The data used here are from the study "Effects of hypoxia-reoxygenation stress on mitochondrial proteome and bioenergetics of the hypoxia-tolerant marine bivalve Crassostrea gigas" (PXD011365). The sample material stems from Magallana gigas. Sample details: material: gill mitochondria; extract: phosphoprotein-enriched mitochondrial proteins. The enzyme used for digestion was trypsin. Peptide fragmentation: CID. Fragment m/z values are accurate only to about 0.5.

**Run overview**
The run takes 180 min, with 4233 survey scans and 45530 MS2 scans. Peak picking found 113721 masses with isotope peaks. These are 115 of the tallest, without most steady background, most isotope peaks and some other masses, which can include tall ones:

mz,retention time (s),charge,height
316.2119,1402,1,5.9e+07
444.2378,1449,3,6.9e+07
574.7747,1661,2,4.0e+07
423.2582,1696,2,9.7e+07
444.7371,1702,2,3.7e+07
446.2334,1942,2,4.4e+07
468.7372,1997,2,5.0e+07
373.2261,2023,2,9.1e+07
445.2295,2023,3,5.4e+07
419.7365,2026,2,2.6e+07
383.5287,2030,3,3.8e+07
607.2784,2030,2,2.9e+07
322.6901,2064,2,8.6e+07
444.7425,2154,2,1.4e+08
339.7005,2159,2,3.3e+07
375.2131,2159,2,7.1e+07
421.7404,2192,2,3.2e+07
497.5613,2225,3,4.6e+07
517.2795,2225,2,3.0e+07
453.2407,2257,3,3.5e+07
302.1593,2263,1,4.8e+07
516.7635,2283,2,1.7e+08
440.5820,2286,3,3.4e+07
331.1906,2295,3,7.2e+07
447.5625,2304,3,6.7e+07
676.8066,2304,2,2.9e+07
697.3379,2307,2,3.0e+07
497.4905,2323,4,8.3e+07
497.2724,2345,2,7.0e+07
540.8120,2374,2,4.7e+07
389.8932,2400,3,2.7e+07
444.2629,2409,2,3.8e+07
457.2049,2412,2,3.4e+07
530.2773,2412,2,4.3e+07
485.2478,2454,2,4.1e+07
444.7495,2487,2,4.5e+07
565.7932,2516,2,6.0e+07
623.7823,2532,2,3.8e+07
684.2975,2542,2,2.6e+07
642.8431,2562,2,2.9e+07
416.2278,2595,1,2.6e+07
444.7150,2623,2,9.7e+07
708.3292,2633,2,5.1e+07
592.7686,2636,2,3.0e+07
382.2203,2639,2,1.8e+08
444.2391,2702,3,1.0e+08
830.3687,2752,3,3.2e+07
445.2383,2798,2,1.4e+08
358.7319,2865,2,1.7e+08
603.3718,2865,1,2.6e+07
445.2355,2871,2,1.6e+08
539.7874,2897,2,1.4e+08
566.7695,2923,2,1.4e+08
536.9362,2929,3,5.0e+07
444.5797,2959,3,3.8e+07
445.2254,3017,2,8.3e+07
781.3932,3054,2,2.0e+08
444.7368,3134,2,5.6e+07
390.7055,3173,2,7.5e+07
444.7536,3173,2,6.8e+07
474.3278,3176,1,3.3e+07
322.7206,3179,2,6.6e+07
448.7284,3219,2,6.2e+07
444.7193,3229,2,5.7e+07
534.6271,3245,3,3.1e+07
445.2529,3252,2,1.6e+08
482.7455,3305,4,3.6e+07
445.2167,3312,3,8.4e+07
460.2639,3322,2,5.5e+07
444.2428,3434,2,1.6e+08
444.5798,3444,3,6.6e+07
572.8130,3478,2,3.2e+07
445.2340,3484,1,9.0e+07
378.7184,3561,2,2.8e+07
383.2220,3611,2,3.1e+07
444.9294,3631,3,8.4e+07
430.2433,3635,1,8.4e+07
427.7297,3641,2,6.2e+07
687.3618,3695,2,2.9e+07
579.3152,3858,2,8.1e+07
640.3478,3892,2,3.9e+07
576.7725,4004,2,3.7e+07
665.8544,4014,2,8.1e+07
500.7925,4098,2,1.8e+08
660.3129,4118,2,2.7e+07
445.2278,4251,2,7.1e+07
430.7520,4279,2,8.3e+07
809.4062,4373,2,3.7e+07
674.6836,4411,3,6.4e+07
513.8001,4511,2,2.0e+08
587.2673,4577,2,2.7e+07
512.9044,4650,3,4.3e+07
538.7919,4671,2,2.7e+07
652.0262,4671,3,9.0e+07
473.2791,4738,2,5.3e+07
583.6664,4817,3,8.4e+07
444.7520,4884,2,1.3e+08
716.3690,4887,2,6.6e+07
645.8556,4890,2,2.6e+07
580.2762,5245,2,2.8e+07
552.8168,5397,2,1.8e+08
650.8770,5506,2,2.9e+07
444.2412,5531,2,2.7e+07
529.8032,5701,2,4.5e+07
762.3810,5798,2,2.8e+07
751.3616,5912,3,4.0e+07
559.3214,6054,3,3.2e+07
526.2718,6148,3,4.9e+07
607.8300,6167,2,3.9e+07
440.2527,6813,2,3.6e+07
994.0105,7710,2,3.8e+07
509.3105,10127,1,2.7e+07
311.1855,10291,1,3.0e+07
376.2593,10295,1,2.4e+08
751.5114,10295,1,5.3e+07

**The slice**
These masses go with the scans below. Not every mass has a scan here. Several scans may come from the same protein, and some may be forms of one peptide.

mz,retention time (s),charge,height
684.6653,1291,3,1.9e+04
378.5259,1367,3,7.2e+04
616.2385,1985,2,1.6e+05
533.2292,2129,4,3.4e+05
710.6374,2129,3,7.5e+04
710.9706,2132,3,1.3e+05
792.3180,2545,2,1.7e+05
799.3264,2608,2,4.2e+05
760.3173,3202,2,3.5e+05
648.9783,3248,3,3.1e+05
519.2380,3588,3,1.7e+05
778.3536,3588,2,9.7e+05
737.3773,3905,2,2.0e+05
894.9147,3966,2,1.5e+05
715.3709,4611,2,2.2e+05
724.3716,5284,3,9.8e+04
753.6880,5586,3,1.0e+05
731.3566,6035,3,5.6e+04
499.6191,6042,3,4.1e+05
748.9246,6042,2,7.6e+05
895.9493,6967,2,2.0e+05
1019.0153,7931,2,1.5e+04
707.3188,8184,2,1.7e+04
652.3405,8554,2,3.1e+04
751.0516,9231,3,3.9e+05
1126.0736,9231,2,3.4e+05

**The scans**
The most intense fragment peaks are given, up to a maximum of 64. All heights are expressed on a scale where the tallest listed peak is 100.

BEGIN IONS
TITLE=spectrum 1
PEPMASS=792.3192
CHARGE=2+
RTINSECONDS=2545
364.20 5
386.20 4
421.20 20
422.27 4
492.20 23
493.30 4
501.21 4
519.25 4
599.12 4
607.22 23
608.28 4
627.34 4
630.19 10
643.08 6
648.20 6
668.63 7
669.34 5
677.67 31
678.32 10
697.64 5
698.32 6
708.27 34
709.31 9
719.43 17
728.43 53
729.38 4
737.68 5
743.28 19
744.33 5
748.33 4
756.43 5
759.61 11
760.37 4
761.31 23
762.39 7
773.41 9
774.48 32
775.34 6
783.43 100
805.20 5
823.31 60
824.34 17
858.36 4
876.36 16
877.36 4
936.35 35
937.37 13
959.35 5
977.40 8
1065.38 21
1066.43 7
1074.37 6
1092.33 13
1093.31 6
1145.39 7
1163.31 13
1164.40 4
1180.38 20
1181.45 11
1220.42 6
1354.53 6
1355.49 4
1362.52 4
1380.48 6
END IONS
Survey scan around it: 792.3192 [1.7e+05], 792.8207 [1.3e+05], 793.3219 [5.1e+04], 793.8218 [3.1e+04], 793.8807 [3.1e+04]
What each peak is: 364.20 y3+ | 421.20 y4+ | 492.20 y5+ | 607.22 y6+ | 708.27 y7+ | 823.31 y8+ | 936.35 y9+ | 1065.38 y10+ | 1354.53 y12+ | 677.67 y12++ | 728.43 y13++ | 519.25 b5+ | 648.20 b6+ | 761.31 b7+ | 876.36 b8+ | 977.40 b9+ | 1092.33 b10+ | 1163.31 b11+ | 1220.42 b12+ | 1380.48 b13+ | 805.20 y8-H2O+ | 719.43 y13-H2O++ | 501.21 b5-H2O+ | 630.19 b6-H2O+ | 743.28 b7-H2O+ | 858.36 b8-H2O+ | 959.35 b9-H2O+ | 1074.37 b10-H2O+ | 1145.39 b11-H2O+ | 1362.52 b13-H2O+ | 783.43 precursor-H2O++ | 422.27 y4+ iso1 | 493.30 y5+ iso1 | 608.28 y6+ iso1 | 709.31 y7+ iso1 | 744.33 b7-H2O+ iso1 | 762.39 b7+ iso1 | 824.34 y8+ iso1 | 877.36 b8+ iso1 | 937.37 y9+ iso1 | 1066.43 y10+ iso1 | 1093.31 b10+ iso1 | 1164.40 b11+ iso1 | 1355.49 y12+ iso1
Best match: GATC(+57.02)EELDTDAGC(+57.02)GK
Probability correct: 99%
From: Metalloendopeptidase (A0A8W8P5E3, Magallana gigas)

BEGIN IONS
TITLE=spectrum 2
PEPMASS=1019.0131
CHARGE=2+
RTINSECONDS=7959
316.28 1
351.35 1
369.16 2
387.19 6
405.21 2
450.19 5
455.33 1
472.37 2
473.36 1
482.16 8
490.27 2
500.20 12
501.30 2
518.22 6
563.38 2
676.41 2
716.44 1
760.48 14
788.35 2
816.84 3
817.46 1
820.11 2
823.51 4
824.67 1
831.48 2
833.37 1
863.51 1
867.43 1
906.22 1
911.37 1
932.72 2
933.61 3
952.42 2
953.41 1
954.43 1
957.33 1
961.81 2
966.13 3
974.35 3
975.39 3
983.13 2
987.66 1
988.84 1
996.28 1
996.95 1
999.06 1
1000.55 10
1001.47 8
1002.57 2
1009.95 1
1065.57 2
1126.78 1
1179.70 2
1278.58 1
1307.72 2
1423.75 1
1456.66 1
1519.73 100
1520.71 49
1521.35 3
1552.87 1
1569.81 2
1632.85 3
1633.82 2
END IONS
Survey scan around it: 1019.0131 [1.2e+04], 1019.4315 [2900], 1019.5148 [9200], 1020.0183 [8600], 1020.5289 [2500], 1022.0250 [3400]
What each peak is: 450.19 y4+ | 676.41 y6+ | 823.51 y7+ | 952.42 y8+ | 1065.57 y9+ | 1179.70 y10+ | 1307.72 y11+ | 1519.73 y13+ | 760.48 y13++ | 1632.85 y14+ | 816.84 y14++ | 405.21 b4+ | 518.22 b5+ | 387.19 b4-H2O+ | 500.20 b5-H2O+ | 1569.81 b14-H2O+ | 490.27 a5+ | 501.30 b5-H2O+ iso1 | 824.67 y7+ iso1 | 953.41 y8+ iso1 | 1520.71 y13+ iso1 | 1633.82 y14+ iso1
Best match: ATMTIPDQNLEFLISESK
Probability correct: 99%
From: Metalloendopeptidase (A0A8W8P5E3, Magallana gigas)

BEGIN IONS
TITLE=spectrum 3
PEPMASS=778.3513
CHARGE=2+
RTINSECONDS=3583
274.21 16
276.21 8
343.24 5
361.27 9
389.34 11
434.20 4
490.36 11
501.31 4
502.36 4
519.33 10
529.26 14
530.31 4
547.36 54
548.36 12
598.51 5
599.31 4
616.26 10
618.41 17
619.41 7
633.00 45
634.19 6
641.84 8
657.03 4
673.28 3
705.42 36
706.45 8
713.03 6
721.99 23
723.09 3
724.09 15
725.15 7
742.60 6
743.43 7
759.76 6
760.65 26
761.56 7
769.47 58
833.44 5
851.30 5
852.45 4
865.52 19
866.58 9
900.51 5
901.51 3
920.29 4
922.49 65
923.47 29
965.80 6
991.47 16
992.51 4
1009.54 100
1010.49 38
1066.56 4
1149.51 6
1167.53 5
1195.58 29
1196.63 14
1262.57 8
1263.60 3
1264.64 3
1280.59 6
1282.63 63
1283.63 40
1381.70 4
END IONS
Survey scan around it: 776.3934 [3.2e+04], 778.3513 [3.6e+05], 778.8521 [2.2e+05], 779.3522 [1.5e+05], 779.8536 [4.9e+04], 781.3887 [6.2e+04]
What each peak is: 276.21 y2+ | 389.34 y3+ | 490.36 y4+ | 547.36 y5+ | 618.41 y6+ | 705.42 y7+ | 865.52 y8+ | 922.49 y9+ | 1009.54 y10+ | 1195.58 y11+ | 598.51 y11++ | 1282.63 y12+ | 641.84 y12++ | 721.99 y13++ | 274.21 b2+ | 361.27 b3+ | 851.30 b7+ | 1066.56 b10+ | 1167.53 b11+ | 1280.59 b12+ | 1381.70 b13+ | 1264.64 y12-H2O+ | 633.00 y12-H2O++ | 343.24 b3-H2O+ | 529.26 b4-H2O+ | 616.26 b5-H2O+ | 673.28 b6-H2O+ | 833.44 b7-H2O+ | 991.47 b9-H2O+ | 1149.51 b11-H2O+ | 1262.57 b12-H2O+ | 519.33 a4+ | 769.47 precursor-H2O++ | 548.36 y5+ iso1 | 619.41 y6+ iso1 | 706.45 y7+ iso1 | 866.58 y8+ iso1 | 923.47 y9+ iso1 | 1010.49 y10+ iso1 | 1196.63 y11+ iso1 | 1283.63 y12+ iso1
Best match: LC(+57.02)SWSGC(+57.02)SAGTITR
Probability correct: 99%
From: Metalloendopeptidase (A0A8W8P5E3, Magallana gigas)

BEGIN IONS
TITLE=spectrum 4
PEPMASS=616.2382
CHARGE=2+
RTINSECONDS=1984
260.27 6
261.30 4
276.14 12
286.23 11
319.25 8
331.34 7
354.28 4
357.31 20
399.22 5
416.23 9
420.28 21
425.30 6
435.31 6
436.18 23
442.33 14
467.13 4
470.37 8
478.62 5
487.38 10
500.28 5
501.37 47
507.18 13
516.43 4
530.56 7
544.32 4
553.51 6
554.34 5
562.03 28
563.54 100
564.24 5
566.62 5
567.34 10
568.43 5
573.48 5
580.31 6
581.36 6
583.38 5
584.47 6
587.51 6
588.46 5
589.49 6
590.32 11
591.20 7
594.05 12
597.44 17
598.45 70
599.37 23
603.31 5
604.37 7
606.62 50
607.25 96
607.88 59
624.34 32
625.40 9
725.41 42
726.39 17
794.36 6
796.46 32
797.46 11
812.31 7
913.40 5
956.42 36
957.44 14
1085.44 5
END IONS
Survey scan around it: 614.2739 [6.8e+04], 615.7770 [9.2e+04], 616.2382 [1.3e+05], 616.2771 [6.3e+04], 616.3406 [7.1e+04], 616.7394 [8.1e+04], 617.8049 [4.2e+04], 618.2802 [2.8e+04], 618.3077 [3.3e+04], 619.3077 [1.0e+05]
What each peak is: 319.25 y3+ | 420.28 y4+ | 567.34 y5+ | 624.34 y6+ | 725.41 y7+ | 796.46 y8+ | 956.42 y9+ | 276.14 b2+ | 436.18 b3+ | 507.18 b4+ | 812.31 b7+ | 913.40 b8+ | 1085.44 b10+ | 590.32 b5-H2O+ | 794.36 b7-H2O+ | 580.31 a5+ | 607.25 precursor-H2O++ | 568.43 y5+ iso1 | 625.40 y6+ iso1 | 726.39 y7+ iso1 | 797.46 y8+ iso1 | 957.44 y9+ iso1
Best match: C(+57.02)DC(+57.02)ATGFTGDK
Probability correct: 99%
From: Metalloendopeptidase (A0A8W8P5E3, Magallana gigas)

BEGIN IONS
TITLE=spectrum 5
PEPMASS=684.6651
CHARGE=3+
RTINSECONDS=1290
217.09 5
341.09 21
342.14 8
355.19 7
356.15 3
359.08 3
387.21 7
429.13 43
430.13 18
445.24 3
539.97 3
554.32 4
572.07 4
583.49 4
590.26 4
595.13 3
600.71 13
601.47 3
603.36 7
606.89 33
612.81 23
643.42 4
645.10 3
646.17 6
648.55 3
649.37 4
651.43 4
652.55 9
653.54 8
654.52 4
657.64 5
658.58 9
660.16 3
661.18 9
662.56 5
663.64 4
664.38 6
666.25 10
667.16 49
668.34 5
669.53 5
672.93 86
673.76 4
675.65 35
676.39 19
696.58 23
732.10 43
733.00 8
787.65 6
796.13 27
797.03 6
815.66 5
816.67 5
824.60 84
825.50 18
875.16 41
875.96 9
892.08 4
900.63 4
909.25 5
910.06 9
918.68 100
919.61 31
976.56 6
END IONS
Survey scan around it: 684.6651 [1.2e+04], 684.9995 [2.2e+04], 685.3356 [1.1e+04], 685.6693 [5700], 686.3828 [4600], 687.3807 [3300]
What each peak is: 976.56 y9+ | 603.36 y11++ | 696.58 y13++ | 732.10 y14++ | 796.13 y15++ | 824.60 y16++ | 875.16 y17++ | 918.68 y18++ | 612.81 y18+++ | 217.09 b2+ | 590.26 b6+ | 661.18 b7+ | 387.21 b4-H2O+
Best match: TDSTGQASVQTSDKVQSNAK
Probability correct: 99%
From: alpha-1,2-Mannosidase (A0A8W8NAZ9, Magallana gigas)

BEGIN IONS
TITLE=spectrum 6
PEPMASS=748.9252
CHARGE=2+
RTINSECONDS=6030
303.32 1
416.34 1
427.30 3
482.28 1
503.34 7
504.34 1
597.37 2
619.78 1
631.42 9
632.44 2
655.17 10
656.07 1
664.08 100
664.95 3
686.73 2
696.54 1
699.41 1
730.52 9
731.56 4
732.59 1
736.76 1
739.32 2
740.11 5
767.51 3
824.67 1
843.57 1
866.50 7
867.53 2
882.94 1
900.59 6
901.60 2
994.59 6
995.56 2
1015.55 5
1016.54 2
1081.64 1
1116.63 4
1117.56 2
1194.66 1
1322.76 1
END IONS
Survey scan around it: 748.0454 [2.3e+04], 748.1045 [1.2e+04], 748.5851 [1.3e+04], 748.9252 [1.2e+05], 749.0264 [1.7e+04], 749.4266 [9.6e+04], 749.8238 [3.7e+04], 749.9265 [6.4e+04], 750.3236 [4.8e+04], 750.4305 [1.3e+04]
What each peak is: 416.34 y3+ | 503.34 y4+ | 631.42 y5+ | 730.52 y6+ | 900.59 y8+ | 1015.55 y9+ | 1116.63 y10+ | 664.08 y12++ | 597.37 b6+ | 767.51 b8+ | 866.50 b9+ | 994.59 b10+ | 1081.64 b11+ | 1322.76 b13+ | 655.17 y12-H2O++ | 740.11 precursor-H2O++ | 504.34 y4+ iso1 | 632.44 y5+ iso1 | 731.56 y6+ iso1 | 867.53 b9+ iso1 | 901.60 y8+ iso1 | 995.56 b10+ iso1 | 1016.54 y9+ iso1 | 1117.56 y10+ iso1
Best match: VAPLTDGLVQSLQR
Probability correct: 99%
From: Probable D-lactate dehydrogenase, mitochondrial (A0A8W8JWW1, Magallana gigas)

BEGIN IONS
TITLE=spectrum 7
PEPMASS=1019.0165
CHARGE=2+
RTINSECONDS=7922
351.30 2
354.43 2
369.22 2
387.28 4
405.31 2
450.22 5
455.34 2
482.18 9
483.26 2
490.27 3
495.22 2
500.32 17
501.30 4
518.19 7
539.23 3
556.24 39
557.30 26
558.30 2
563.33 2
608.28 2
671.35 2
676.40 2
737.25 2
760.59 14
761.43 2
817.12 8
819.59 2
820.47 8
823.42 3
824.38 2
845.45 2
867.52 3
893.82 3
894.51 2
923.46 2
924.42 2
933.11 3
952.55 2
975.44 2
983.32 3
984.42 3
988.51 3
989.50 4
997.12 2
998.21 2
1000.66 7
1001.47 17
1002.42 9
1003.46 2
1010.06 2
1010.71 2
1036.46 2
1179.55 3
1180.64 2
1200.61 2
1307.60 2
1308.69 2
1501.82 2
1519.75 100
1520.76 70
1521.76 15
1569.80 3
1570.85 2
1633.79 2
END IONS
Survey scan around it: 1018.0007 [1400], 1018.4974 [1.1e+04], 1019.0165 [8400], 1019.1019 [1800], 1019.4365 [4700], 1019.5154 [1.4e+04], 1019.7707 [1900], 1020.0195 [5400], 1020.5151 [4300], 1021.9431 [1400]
Same precursor as scan 2. Shared peaks include scan 2's y6+, y7+, y8+, y10+, y11+, y13+, y13++ and y14++.
What each peak is: 450.22 y4+ | 563.33 y5+ | 676.40 y6+ | 823.42 y7+ | 952.55 y8+ | 1179.55 y10+ | 1307.60 y11+ | 1519.75 y13+ | 760.59 y13++ | 817.12 y14++ | 867.52 y15++ | 933.11 y16++ | 518.19 b5+ | 387.28 b4-H2O+ | 500.32 b5-H2O+ | 1569.80 b14-H2O+ | 490.27 a5+ | 501.30 b5-H2O+ iso1 | 824.38 y7+ iso1 | 1180.64 y10+ iso1 | 1308.69 y11+ iso1 | 1520.76 y13+ iso1
Best match: ATMTIPDQNLEFLISESK
Probability correct: 99%
From: Metalloendopeptidase (A0A8W8P5E3, Magallana gigas)

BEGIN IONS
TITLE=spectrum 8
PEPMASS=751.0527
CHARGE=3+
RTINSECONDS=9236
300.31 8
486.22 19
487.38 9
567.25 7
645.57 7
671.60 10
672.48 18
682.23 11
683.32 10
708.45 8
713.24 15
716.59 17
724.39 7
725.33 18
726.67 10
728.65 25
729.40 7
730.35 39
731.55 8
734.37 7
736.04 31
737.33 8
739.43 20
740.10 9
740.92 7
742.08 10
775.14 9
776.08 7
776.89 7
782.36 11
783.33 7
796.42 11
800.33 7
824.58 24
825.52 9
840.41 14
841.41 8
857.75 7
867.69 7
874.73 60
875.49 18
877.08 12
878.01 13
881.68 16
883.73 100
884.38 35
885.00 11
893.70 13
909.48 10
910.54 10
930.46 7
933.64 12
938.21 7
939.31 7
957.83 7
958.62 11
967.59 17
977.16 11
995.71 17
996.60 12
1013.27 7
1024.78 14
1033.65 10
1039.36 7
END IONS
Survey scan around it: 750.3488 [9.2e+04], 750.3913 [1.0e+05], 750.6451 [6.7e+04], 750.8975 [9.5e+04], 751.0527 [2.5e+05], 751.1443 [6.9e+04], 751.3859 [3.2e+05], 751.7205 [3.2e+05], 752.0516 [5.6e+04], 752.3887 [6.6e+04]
What each peak is: 567.25 y5+ | 682.23 y6+ | 840.41 y8+ | 728.65 y13++ | 883.73 y17++ | 300.31 b3+ | 486.22 b4+ | 796.42 b8+ | 909.48 b9+ | 893.70 b17++ | 995.71 b19++ | 874.73 y17-H2O++ | 884.38 b17-H2O++ | 841.41 y8+ iso1
Best match: SVLWPGGVIPYELSADTFGSR
Probability correct: 90%
From: a variant or close relative of Metalloendopeptidase (A0A8W8P5E3, Magallana gigas)

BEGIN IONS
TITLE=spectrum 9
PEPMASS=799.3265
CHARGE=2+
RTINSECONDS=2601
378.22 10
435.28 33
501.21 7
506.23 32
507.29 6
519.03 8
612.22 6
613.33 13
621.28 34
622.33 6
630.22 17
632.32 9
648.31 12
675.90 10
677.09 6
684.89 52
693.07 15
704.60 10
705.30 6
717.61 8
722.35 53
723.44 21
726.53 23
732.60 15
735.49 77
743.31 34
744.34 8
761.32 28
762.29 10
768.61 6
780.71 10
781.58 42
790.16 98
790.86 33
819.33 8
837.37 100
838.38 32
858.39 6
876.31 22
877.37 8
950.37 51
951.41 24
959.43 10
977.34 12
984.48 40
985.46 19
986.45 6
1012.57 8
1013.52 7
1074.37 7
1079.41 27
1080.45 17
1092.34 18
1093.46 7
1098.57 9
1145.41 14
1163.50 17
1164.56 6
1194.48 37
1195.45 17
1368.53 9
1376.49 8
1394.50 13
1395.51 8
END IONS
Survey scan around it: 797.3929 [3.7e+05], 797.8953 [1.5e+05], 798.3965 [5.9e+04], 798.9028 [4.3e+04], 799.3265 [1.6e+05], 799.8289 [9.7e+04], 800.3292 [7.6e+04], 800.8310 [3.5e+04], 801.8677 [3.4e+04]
Against scan 1, this peptide measures about 14.01 Da heavier. The peaks in common include that scan's b6+, b7+, b8+, b9+, b10+ and b11+. Moved by the same mass: that scan's b13+ to 1394.50, y3+ to 378.22, y4+ to 435.28, y5+ to 506.23, y6+ to 621.28.
What each peak is: 378.22 y3+ | 435.28 y4+ | 506.23 y5+ | 621.28 y6+ | 722.35 y7+ | 837.37 y8+ | 950.37 y9+ | 1079.41 y10+ | 1368.53 y12+ | 684.89 y12++ | 735.49 y13++ | 648.31 b6+ | 761.32 b7+ | 876.31 b8+ | 977.34 b9+ | 1092.34 b10+ | 1163.50 b11+ | 1394.50 b13+ | 705.30 y7-NH3+ | 819.33 y8-H2O+ | 675.90 y12-H2O++ | 501.21 b5-H2O+ | 630.22 b6-H2O+ | 743.31 b7-H2O+ | 858.39 b8-H2O+ | 959.43 b9-H2O+ | 1074.37 b10-H2O+ | 1145.41 b11-H2O+ | 1376.49 b13-H2O+ | 790.16 precursor-H2O++ | 507.29 y5+ iso1 | 622.33 y6+ iso1 | 723.44 y7+ iso1 | 744.34 b7-H2O+ iso1 | 762.29 b7+ iso1 | 838.38 y8+ iso1 | 877.37 b8+ iso1 | 951.41 y9+ iso1 | 1080.45 y10+ iso1 | 1093.46 b10+ iso1 | 1164.56 b11+ iso1 | 1395.51 b13+ iso1
Best match: GATC(+57.02)EELDTDAGC(+71.04)GK
Probability correct: 90%
From: Metalloendopeptidase (A0A8W8P5E3, Magallana gigas)

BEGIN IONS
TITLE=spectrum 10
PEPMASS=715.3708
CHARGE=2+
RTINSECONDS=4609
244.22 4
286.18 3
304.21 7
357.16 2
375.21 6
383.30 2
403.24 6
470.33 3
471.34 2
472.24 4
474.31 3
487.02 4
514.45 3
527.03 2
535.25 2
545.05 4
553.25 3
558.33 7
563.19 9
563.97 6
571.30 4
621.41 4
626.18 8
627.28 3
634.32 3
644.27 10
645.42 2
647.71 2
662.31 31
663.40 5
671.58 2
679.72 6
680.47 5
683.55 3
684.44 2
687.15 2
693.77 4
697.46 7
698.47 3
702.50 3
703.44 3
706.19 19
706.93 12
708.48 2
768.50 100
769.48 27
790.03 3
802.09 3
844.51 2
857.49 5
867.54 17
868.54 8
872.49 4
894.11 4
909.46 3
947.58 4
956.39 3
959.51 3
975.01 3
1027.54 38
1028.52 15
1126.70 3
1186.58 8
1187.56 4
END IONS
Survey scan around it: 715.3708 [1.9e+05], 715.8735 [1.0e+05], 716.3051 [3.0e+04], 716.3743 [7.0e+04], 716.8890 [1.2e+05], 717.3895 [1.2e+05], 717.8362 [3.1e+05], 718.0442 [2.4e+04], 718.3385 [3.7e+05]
What each peak is: 244.22 y2+ | 357.16 y3+ | 471.34 y4+ | 558.33 y5+ | 768.50 y7+ | 867.54 y8+ | 1027.54 y9+ | 1126.70 y10+ | 621.41 y11++ | 304.21 b3+ | 403.24 b4+ | 563.19 b5+ | 662.31 b6+ | 872.49 b8+ | 959.51 b9+ | 1186.58 b11+ | 286.18 b3-H2O+ | 644.27 b6-H2O+ | 375.21 a4+ | 535.25 a5+ | 634.32 a6+ | 706.19 precursor-H2O++ | 645.42 b6-H2O+ iso1 | 663.40 b6+ iso1 | 769.48 y7+ iso1 | 868.54 y8+ iso1 | 1028.52 y9+ iso1 | 1187.56 b11+ iso1
Best match: STDVC(+57.02)VPISNLPK
Probability correct: 99%
From: Probable D-lactate dehydrogenase, mitochondrial (A0A8W8JWW1, Magallana gigas)

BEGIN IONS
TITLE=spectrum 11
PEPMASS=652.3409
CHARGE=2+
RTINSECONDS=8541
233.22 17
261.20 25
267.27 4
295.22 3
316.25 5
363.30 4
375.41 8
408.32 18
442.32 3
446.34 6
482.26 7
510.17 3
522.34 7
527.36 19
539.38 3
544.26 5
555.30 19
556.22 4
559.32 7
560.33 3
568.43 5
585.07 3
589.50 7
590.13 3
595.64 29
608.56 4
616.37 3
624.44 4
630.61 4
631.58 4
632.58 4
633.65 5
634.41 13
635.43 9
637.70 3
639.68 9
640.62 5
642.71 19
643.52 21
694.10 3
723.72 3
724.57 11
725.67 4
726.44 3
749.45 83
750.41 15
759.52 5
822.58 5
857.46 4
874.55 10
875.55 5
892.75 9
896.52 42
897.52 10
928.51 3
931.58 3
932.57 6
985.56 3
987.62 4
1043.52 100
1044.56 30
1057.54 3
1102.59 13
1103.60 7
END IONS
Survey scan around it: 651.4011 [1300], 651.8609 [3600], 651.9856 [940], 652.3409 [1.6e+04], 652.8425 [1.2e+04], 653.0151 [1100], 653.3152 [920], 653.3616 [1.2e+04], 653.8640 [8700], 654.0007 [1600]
What each peak is: 482.26 y4+ | 749.45 y7+ | 896.52 y8+ | 1043.52 y9+ | 522.34 y9++ | 261.20 b2+ | 408.32 b3+ | 555.30 b4+ | 822.58 b7+ | 985.56 b8+ | 233.22 a2+ | 527.36 a4+ | 624.44 a5+ | 634.41 b5-H2O+ or y6-H2O+ | 643.52 precursor-H2O++ | 556.22 b4+ iso1 | 750.41 y7+ iso1 | 897.52 y8+ iso1 | 1044.56 y9+ iso1
Best match: LFFFPGIYGDK
Probability correct: 99%
From: Uncharacterized protein (A0A8W8JNZ0, Magallana gigas)

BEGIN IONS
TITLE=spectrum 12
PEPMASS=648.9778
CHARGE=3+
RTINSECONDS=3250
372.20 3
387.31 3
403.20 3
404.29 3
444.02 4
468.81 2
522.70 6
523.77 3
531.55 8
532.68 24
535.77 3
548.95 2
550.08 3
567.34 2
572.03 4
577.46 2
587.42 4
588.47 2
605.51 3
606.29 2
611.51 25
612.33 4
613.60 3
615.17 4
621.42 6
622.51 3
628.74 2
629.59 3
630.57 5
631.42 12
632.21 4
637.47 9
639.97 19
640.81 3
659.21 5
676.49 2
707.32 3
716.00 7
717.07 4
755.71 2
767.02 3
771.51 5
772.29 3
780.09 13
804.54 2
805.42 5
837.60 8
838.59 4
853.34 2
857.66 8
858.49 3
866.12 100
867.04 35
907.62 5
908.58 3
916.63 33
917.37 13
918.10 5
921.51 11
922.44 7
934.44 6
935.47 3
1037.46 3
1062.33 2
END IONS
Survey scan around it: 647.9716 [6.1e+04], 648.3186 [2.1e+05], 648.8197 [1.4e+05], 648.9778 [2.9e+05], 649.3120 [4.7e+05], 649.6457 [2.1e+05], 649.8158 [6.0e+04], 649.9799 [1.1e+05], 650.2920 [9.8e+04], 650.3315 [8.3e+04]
What each peak is: 587.42 y5+ | 468.81 y8++ | 780.09 y13++ | 866.12 y15++ | 916.63 y16++ | 611.51 y16+++ | 387.31 b4+
Best match: ITGN(+0.98)QNGC(+57.02)YSYVGNIKR
Probability correct: 60%
Also possible: ITGNQN(+0.98)GC(+57.02)YSYVGNIKR [30%]
From: Metalloendopeptidase (A0A8W8P5E3, Magallana gigas)

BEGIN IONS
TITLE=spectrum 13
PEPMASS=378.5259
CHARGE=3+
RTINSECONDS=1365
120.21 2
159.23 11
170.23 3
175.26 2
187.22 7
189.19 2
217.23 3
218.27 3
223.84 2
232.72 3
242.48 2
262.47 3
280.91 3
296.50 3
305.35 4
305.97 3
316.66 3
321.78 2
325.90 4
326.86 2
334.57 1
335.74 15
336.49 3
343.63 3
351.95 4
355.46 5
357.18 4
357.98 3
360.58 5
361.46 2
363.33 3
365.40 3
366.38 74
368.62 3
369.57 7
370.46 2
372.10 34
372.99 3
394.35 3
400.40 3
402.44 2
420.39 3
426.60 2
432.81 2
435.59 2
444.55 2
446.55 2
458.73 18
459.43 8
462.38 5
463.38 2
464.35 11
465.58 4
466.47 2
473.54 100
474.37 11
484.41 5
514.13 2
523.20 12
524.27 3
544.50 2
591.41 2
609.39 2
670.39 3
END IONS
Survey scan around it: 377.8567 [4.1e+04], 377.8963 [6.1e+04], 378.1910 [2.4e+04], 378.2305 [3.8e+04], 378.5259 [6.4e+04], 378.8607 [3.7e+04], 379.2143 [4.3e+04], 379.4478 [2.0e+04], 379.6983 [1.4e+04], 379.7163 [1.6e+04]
What each peak is: 464.35 y3+ | 355.46 b3+ | 484.41 b4+ | 670.39 b6+ | 335.74 b6++
Best match: KLLEGEEC(+57.02)R
Probability correct: 30%
From: Keratin, type II cytoskeletal 2 epidermal (KRT2, P35908, Homo sapiens) (or a close relative), a common contaminant, if the peptide is right

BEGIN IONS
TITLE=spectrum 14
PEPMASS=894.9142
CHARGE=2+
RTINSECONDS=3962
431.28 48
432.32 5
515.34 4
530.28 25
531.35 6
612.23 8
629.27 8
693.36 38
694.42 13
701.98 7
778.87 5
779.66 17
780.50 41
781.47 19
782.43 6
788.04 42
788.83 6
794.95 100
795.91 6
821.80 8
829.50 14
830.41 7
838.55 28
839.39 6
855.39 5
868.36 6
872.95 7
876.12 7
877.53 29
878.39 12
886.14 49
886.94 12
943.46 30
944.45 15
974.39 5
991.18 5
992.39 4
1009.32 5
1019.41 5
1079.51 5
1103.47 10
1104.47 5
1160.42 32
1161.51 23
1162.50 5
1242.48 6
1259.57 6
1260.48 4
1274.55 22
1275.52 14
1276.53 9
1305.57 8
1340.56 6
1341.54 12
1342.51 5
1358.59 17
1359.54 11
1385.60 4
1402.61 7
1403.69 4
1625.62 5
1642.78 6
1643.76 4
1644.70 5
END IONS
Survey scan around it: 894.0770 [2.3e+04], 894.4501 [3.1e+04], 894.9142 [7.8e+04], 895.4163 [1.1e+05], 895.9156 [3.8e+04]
What each peak is: 431.28 y4+ | 530.28 y5+ | 693.36 y6+ | 780.50 y7+ | 943.46 y8+ | 1103.47 y9+ | 1160.42 y10+ | 1274.55 y11+ | 1402.61 y12+ | 701.98 y12++ | 788.04 y14++ | 838.55 y15++ | 515.34 b5+ | 629.27 b6+ | 1009.32 b9+ | 1259.57 b11+ | 1358.59 b12+ | 1642.78 b15+ | 1385.60 y12-NH3+ | 829.50 y15-H2O++ | 612.23 b6-NH3+ | 1079.51 b10-NH3+ | 1242.48 b11-NH3+ | 1340.56 b12-H2O+ | 1341.54 b12-NH3+ | 1625.62 b15-NH3+ | 886.14 precursor-H2O++ | 432.32 y4+ iso1 | 531.35 y5+ iso1 | 694.42 y6+ iso1 | 781.47 y7+ iso1 | 944.45 y8+ iso1 | 1104.47 y9+ iso1 | 1161.51 y10+ iso1 | 1260.48 b11+ iso1 | 1275.52 y11+ iso1 | 1342.51 b12-NH3+ iso1 | 1359.54 b12+ iso1 | 1403.69 y12+ iso1 | 1643.76 b15+ iso1
Best match: ITGN(+0.98)QNGC(+57.02)YSYVGNIK
Probability correct: 70%
Also possible: ITGNQN(+0.98)GC(+57.02)YSYVGNIK [20%]; ITGNQ(+0.98)NGC(+57.02)YSYVGNIK [5%]
From: Metalloendopeptidase (A0A8W8P5E3, Magallana gigas)

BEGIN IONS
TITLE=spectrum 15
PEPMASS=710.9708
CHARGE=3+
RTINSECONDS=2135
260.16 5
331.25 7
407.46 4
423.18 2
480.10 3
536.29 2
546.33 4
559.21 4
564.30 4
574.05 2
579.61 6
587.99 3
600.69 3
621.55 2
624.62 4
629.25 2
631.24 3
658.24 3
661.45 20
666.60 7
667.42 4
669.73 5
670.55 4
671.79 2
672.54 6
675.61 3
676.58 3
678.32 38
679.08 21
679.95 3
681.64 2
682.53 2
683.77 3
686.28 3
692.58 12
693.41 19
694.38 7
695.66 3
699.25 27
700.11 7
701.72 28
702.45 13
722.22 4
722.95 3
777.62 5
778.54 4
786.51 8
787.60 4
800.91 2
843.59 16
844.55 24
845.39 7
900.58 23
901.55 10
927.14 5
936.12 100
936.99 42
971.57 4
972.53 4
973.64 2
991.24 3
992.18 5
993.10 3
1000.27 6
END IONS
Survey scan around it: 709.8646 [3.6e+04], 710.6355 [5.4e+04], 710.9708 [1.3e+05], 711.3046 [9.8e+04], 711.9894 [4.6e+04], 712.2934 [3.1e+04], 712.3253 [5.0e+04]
What each peak is: 661.45 y6+ | 678.32 y11++ | 786.51 y13++ | 900.58 y15++ | 559.21 b5+ | 936.12 y16++ or b16++
Best match: MQALDQSTC(+57.02)HC(+57.02)HC(+57.02)PSGLK picked at isotope +1
Probability correct: 98%
From: Metalloendopeptidase (A0A8W8P5E3, Magallana gigas)

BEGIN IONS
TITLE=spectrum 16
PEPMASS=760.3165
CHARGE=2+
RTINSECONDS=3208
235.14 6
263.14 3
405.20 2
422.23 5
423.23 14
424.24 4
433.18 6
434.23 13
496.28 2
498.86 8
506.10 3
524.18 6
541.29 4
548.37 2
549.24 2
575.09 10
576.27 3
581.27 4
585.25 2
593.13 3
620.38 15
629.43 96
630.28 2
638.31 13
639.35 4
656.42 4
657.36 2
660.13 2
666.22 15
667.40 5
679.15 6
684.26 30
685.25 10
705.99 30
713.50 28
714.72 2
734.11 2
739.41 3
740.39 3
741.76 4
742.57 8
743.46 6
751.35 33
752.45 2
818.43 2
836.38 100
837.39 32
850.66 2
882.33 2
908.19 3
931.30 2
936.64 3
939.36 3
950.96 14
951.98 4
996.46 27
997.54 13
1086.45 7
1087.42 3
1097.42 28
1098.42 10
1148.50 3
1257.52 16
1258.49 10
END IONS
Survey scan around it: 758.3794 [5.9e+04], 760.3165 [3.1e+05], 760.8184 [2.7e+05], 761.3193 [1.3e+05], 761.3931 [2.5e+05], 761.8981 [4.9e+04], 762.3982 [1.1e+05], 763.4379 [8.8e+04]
What each peak is: 434.23 y4+ | 581.27 y5+ | 638.31 y6+ | 739.41 y7+ | 836.38 y8+ | 996.46 y9+ | 498.86 y9++ | 1097.42 y10+ | 549.24 y10++ | 1257.52 y11+ | 629.43 y11++ | 263.14 b2+ | 423.23 b3+ | 524.18 b4+ | 684.26 b5+ | 882.33 b7+ | 939.36 b8+ | 1086.45 b9+ | 818.43 y8-H2O+ | 405.20 b3-H2O+ | 666.22 b5-H2O+ | 235.14 a2+ | 496.28 a4+ | 656.42 a5+ | 620.38 y11-H2O++ or y6-H2O+ | 751.35 precursor-H2O++ | 424.24 b3+ iso1 | 639.35 y6+ iso1 | 667.40 b5-H2O+ iso1 | 685.25 b5+ iso1 | 837.39 y8+ iso1 | 997.54 y9+ iso1 | 1087.42 b9+ iso1 | 1098.42 y10+ iso1 | 1258.49 y11+ iso1
Best match: YVC(+57.02)TC(+57.02)PTGFSGDR
Probability correct: 99%
From: Metalloendopeptidase (A0A8W8P5E3, Magallana gigas)

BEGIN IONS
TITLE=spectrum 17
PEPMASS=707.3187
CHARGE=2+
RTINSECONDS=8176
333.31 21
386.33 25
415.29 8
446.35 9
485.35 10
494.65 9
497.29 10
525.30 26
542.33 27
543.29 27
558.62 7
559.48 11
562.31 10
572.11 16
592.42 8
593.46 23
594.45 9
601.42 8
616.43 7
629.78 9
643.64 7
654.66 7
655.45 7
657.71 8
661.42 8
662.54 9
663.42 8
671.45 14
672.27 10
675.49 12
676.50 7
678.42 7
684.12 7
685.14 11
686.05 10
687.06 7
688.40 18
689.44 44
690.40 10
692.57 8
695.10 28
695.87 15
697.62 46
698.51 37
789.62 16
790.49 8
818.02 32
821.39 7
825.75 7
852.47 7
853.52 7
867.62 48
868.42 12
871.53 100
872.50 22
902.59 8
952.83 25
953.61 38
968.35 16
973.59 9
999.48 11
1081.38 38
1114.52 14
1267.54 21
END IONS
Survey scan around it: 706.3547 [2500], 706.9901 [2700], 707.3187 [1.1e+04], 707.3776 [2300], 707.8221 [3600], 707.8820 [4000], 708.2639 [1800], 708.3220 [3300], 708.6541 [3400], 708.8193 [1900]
What each peak is: 333.31 y2+ | 446.35 y3+ | 593.46 y4+ | 871.53 y6+ | 999.48 y7+ | 1114.52 y8+ | 415.29 b4+ | 543.29 b5+ | 821.39 b7+ | 968.35 b8+ | 1081.38 b9+ | 1267.54 b10+ | 525.30 b5-H2O+ | 688.40 b6-H2O+ | 678.42 a6+ | 594.45 y4+ iso1 | 872.50 y6+ iso1
Best match: (+42.01)-GAEDQYDFIWK
Probability correct: 99%
From: Ras-related protein Rab-25 (A0A8W8P098, Magallana gigas)

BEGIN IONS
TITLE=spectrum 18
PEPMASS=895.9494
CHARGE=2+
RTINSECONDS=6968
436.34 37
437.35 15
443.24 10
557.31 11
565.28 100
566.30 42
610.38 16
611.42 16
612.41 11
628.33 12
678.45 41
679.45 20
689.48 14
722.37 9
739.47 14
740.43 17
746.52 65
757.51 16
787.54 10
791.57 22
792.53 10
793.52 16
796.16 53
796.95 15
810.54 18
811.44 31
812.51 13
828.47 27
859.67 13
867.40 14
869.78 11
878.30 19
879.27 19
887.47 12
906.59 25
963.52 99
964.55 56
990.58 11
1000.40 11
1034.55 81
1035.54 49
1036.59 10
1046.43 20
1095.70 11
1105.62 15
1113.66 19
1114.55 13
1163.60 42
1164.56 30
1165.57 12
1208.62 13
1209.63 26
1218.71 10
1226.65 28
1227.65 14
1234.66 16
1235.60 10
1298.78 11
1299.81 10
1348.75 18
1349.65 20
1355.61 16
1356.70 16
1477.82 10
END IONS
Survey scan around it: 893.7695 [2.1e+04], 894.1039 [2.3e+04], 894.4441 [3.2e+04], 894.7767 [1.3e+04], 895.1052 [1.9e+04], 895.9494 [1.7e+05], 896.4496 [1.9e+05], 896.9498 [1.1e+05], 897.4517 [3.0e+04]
What each peak is: no assignments
Best match: unidentified

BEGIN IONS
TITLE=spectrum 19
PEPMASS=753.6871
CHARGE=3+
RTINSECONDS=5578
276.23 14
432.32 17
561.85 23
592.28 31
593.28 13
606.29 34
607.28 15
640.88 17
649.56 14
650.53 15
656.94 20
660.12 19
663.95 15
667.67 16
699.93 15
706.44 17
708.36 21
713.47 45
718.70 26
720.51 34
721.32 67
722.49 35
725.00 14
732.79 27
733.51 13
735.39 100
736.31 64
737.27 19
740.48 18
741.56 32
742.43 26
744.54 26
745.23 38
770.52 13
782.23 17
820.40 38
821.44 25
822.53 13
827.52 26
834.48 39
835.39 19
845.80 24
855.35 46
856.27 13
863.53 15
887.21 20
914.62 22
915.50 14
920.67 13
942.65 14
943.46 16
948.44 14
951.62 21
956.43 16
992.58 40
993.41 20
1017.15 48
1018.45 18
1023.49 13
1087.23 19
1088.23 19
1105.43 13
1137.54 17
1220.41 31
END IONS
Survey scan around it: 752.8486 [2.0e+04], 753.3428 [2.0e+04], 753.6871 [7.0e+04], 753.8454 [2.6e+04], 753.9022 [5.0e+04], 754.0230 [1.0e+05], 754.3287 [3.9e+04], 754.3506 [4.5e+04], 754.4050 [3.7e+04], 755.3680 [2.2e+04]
What each peak is: 276.23 y2+ | 432.32 y4+ | 592.28 y5+ | 735.39 y6+ | 834.48 y7+ | 561.85 y9++ | 863.53 y14++ | 1017.15 y17++ | 1137.54 b10+ | 649.56 b11++ | 713.47 b12++ | 914.62 b15++ | 992.58 b17++ | 593.28 y5+ iso1 | 835.39 y7+ iso1
Best match: ILAVHPEDFDC(+57.02)QVE(+14.02)C(+57.02)GVTR
Probability correct: 50%
Also possible: ILAVHPED(+14.02)FDC(+57.02)QVEC(+57.02)GVTR [15%]; ILAVHPEDFD(+14.02)C(+57.02)QVEC(+57.02)GVTR [10%]; ILAVHPE(+14.02)DFDC(+57.02)QVEC(+57.02)GVTR [10%]
From: Probable D-lactate dehydrogenase, mitochondrial (A0A8W8JWW1, Magallana gigas)

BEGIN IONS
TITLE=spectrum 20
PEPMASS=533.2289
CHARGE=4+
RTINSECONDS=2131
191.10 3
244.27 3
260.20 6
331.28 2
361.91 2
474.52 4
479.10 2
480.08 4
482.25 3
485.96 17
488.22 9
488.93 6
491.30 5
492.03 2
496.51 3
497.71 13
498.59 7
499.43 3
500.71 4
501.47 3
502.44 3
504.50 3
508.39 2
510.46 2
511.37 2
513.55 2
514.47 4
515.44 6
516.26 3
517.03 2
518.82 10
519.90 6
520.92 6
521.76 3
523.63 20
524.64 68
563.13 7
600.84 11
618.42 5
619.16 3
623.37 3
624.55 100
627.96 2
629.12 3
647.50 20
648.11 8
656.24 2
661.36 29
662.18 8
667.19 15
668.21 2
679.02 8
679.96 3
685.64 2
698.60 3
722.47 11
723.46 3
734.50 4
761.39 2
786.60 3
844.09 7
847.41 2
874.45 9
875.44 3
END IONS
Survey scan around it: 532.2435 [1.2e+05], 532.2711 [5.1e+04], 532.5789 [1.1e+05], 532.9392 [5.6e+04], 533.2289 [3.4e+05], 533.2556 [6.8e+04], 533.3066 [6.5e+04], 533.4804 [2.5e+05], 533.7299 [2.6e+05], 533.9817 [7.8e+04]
What each peak is: 661.36 y6+ | 722.47 y12++ | 524.64 y13+++ | 600.84 y15+++ | 624.55 y16+++ or b16+++ | 667.19 y17+++ or b11++ | 662.18 y6+ iso1
Best match: MQALDQSTC(+57.02)HC(+57.02)HC(+57.02)PSGLK
Probability correct: 95%
From: Metalloendopeptidase (A0A8W8P5E3, Magallana gigas)

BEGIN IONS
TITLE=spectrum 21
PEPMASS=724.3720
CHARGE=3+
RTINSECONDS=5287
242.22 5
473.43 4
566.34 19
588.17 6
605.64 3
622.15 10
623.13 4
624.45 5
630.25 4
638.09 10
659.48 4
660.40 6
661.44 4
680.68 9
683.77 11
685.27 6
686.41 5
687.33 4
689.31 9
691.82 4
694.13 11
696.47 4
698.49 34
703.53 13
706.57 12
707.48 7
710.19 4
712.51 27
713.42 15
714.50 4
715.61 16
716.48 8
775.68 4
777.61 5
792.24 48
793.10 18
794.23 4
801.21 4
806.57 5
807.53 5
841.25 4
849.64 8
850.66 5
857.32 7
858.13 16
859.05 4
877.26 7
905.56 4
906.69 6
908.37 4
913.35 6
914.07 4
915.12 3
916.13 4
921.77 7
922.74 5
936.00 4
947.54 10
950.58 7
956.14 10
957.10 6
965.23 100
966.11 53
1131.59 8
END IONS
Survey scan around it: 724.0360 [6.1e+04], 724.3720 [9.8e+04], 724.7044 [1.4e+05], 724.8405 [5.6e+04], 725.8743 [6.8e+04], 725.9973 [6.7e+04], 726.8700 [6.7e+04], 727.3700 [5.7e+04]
What each peak is: 473.43 y4+ | 659.48 y6+ | 806.57 y7+ | 905.56 y8+ | 622.15 y11++ | 965.23 y17++ | 242.22 b2+ | 685.27 b6+ | 849.64 b15++ | 956.14 y17-H2O++ | 680.68 y18-H2O+++ or y18-NH3+++ | 792.24 y14++ or b14++
Best match: LQSQMPQDSHIVFADVVQK picked at isotope +1
Probability correct: 98%
From: Myosin-Ib (A0A8W8NHQ6, Magallana gigas)

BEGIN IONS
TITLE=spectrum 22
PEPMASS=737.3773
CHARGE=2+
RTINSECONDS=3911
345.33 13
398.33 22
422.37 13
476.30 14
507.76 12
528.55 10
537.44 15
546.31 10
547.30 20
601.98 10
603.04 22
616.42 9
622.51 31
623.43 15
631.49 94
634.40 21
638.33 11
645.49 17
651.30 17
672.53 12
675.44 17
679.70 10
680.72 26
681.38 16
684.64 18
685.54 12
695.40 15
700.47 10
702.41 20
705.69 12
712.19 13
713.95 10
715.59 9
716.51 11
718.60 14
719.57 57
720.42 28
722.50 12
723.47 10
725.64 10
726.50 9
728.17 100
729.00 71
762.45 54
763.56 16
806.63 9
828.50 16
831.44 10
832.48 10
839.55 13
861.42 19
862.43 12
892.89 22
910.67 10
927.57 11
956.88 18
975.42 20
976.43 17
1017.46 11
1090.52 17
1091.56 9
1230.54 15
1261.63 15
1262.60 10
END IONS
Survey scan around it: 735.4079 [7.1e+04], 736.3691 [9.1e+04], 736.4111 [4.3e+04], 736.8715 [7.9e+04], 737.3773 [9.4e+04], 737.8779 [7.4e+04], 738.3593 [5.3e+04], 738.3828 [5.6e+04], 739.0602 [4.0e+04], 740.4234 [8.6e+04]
What each peak is: 345.33 y3+ | 476.30 y4+ | 547.30 y5+ | 675.44 y6+ | 762.45 y7+ | 861.42 y8+ | 975.42 y9+ | 1090.52 y10+ | 603.04 y11++ | 1261.63 y12+ | 631.49 y12++ | 712.19 b7+ | 927.57 b9+ | 622.51 y12-H2O++ | 695.40 b7-NH3+ | 728.17 precursor-H2O++ | 763.56 y7+ iso1 | 862.43 y8+ iso1 | 1091.56 y10+ iso1 | 1262.60 y12+ iso1
Best match: IVGNN(+0.98)NVSQAMAVR
Probability correct: 65%
Also possible: IVGNNN(+0.98)VSQAMAVR [25%]; IVGN(+0.98)NNVSQAMAVR [5%]
From: Probable D-lactate dehydrogenase, mitochondrial (A0A8W8JWW1, Magallana gigas)

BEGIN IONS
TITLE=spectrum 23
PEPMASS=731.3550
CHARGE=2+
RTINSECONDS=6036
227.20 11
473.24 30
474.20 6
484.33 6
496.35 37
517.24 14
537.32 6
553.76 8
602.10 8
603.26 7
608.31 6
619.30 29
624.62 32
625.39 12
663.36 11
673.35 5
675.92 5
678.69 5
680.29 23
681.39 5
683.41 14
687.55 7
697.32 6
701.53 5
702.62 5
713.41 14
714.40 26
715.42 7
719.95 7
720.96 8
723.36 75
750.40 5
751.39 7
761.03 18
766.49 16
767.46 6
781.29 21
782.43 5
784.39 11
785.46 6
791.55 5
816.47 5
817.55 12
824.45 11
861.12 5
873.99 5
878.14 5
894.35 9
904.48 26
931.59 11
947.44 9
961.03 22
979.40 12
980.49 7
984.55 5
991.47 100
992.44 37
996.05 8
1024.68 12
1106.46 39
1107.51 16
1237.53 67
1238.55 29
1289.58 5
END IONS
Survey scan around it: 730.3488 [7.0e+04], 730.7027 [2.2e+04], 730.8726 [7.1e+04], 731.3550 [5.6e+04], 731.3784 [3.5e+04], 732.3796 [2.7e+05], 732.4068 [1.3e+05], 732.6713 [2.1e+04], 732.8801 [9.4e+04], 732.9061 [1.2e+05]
What each peak is: no assignments
Best match: no peptide assigned

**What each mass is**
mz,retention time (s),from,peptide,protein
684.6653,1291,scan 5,TDSTGQASVQTSDKVQSNAK,"alpha-1,2-Mannosidase (A0A8W8NAZ9)"
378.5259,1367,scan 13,KLLEGEEC(+57.02)R (only a guess),"KRT2 of Homo sapiens (or a close relative), a contaminant, if the peptide is right"
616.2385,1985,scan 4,C(+57.02)DC(+57.02)ATGFTGDK,Metalloendopeptidase (A0A8W8P5E3)
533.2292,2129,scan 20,MQALDQSTC(+57.02)HC(+57.02)HC(+57.02)PSGLK,Metalloendopeptidase (A0A8W8P5E3)
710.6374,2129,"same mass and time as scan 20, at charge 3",MQALDQSTC(+57.02)HC(+57.02)HC(+57.02)PSGLK,Metalloendopeptidase (A0A8W8P5E3)
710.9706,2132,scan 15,MQALDQSTC(+57.02)HC(+57.02)HC(+57.02)PSGLK picked at isotope +1,Metalloendopeptidase (A0A8W8P5E3)
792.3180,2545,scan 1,GATC(+57.02)EELDTDAGC(+57.02)GK,Metalloendopeptidase (A0A8W8P5E3)
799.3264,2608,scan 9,GATC(+57.02)EELDTDAGC(+71.04)GK,Metalloendopeptidase (A0A8W8P5E3)
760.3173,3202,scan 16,YVC(+57.02)TC(+57.02)PTGFSGDR,Metalloendopeptidase (A0A8W8P5E3)
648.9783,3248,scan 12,ITGN(+0.98)QNGC(+57.02)YSYVGNIKR (site uncertain),Metalloendopeptidase (A0A8W8P5E3)
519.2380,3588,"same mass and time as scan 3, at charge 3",LC(+57.02)SWSGC(+57.02)SAGTITR,Metalloendopeptidase (A0A8W8P5E3)
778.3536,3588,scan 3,LC(+57.02)SWSGC(+57.02)SAGTITR,Metalloendopeptidase (A0A8W8P5E3)
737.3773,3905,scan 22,IVGNN(+0.98)NVSQAMAVR (site uncertain),"Probable D-lactate dehydrogenase, mitochondrial (A0A8W8JWW1)"
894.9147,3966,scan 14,ITGN(+0.98)QNGC(+57.02)YSYVGNIK (site uncertain),Metalloendopeptidase (A0A8W8P5E3)
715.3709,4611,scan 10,STDVC(+57.02)VPISNLPK,"Probable D-lactate dehydrogenase, mitochondrial (A0A8W8JWW1)"
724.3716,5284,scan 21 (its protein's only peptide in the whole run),LQSQMPQDSHIVFADVVQK picked at isotope +1,Myosin-Ib (A0A8W8NHQ6) (rests on one peptide)
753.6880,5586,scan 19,ILAVHPEDFDC(+57.02)QVE(+14.02)C(+57.02)GVTR (site uncertain),"Probable D-lactate dehydrogenase, mitochondrial (A0A8W8JWW1)"
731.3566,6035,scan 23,unlabelled,-
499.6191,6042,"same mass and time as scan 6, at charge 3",VAPLTDGLVQSLQR,"Probable D-lactate dehydrogenase, mitochondrial (A0A8W8JWW1)"
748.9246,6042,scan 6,VAPLTDGLVQSLQR,"Probable D-lactate dehydrogenase, mitochondrial (A0A8W8JWW1)"
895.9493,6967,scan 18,unlabelled,-
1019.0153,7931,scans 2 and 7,ATMTIPDQNLEFLISESK,Metalloendopeptidase (A0A8W8P5E3)
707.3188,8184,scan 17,(+42.01)-GAEDQYDFIWK,Ras-related protein Rab-25 (A0A8W8P098)
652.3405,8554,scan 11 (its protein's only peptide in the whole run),LFFFPGIYGDK,Uncharacterized protein (A0A8W8JNZ0) (rests on one peptide)
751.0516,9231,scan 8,SVLWPGGVIPYELSADTFGSR,a variant or close relative of Metalloendopeptidase (A0A8W8P5E3)
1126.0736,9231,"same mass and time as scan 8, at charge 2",SVLWPGGVIPYELSADTFGSR,a variant or close relative of Metalloendopeptidase (A0A8W8P5E3)

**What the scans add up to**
- Scans 1, 2, 3, 4, 7, 8, 9, 12, 14, 15, 16 and 20: 9 peptides of Metalloendopeptidase (A0A8W8P5E3, Magallana gigas) or of its close relatives.
- Scans 6, 10, 19 and 22: 4 peptides of Probable D-lactate dehydrogenase, mitochondrial (A0A8W8JWW1, Magallana gigas). These scans cover residues 32-59, 130-148 and 373-385 of its 493 residues.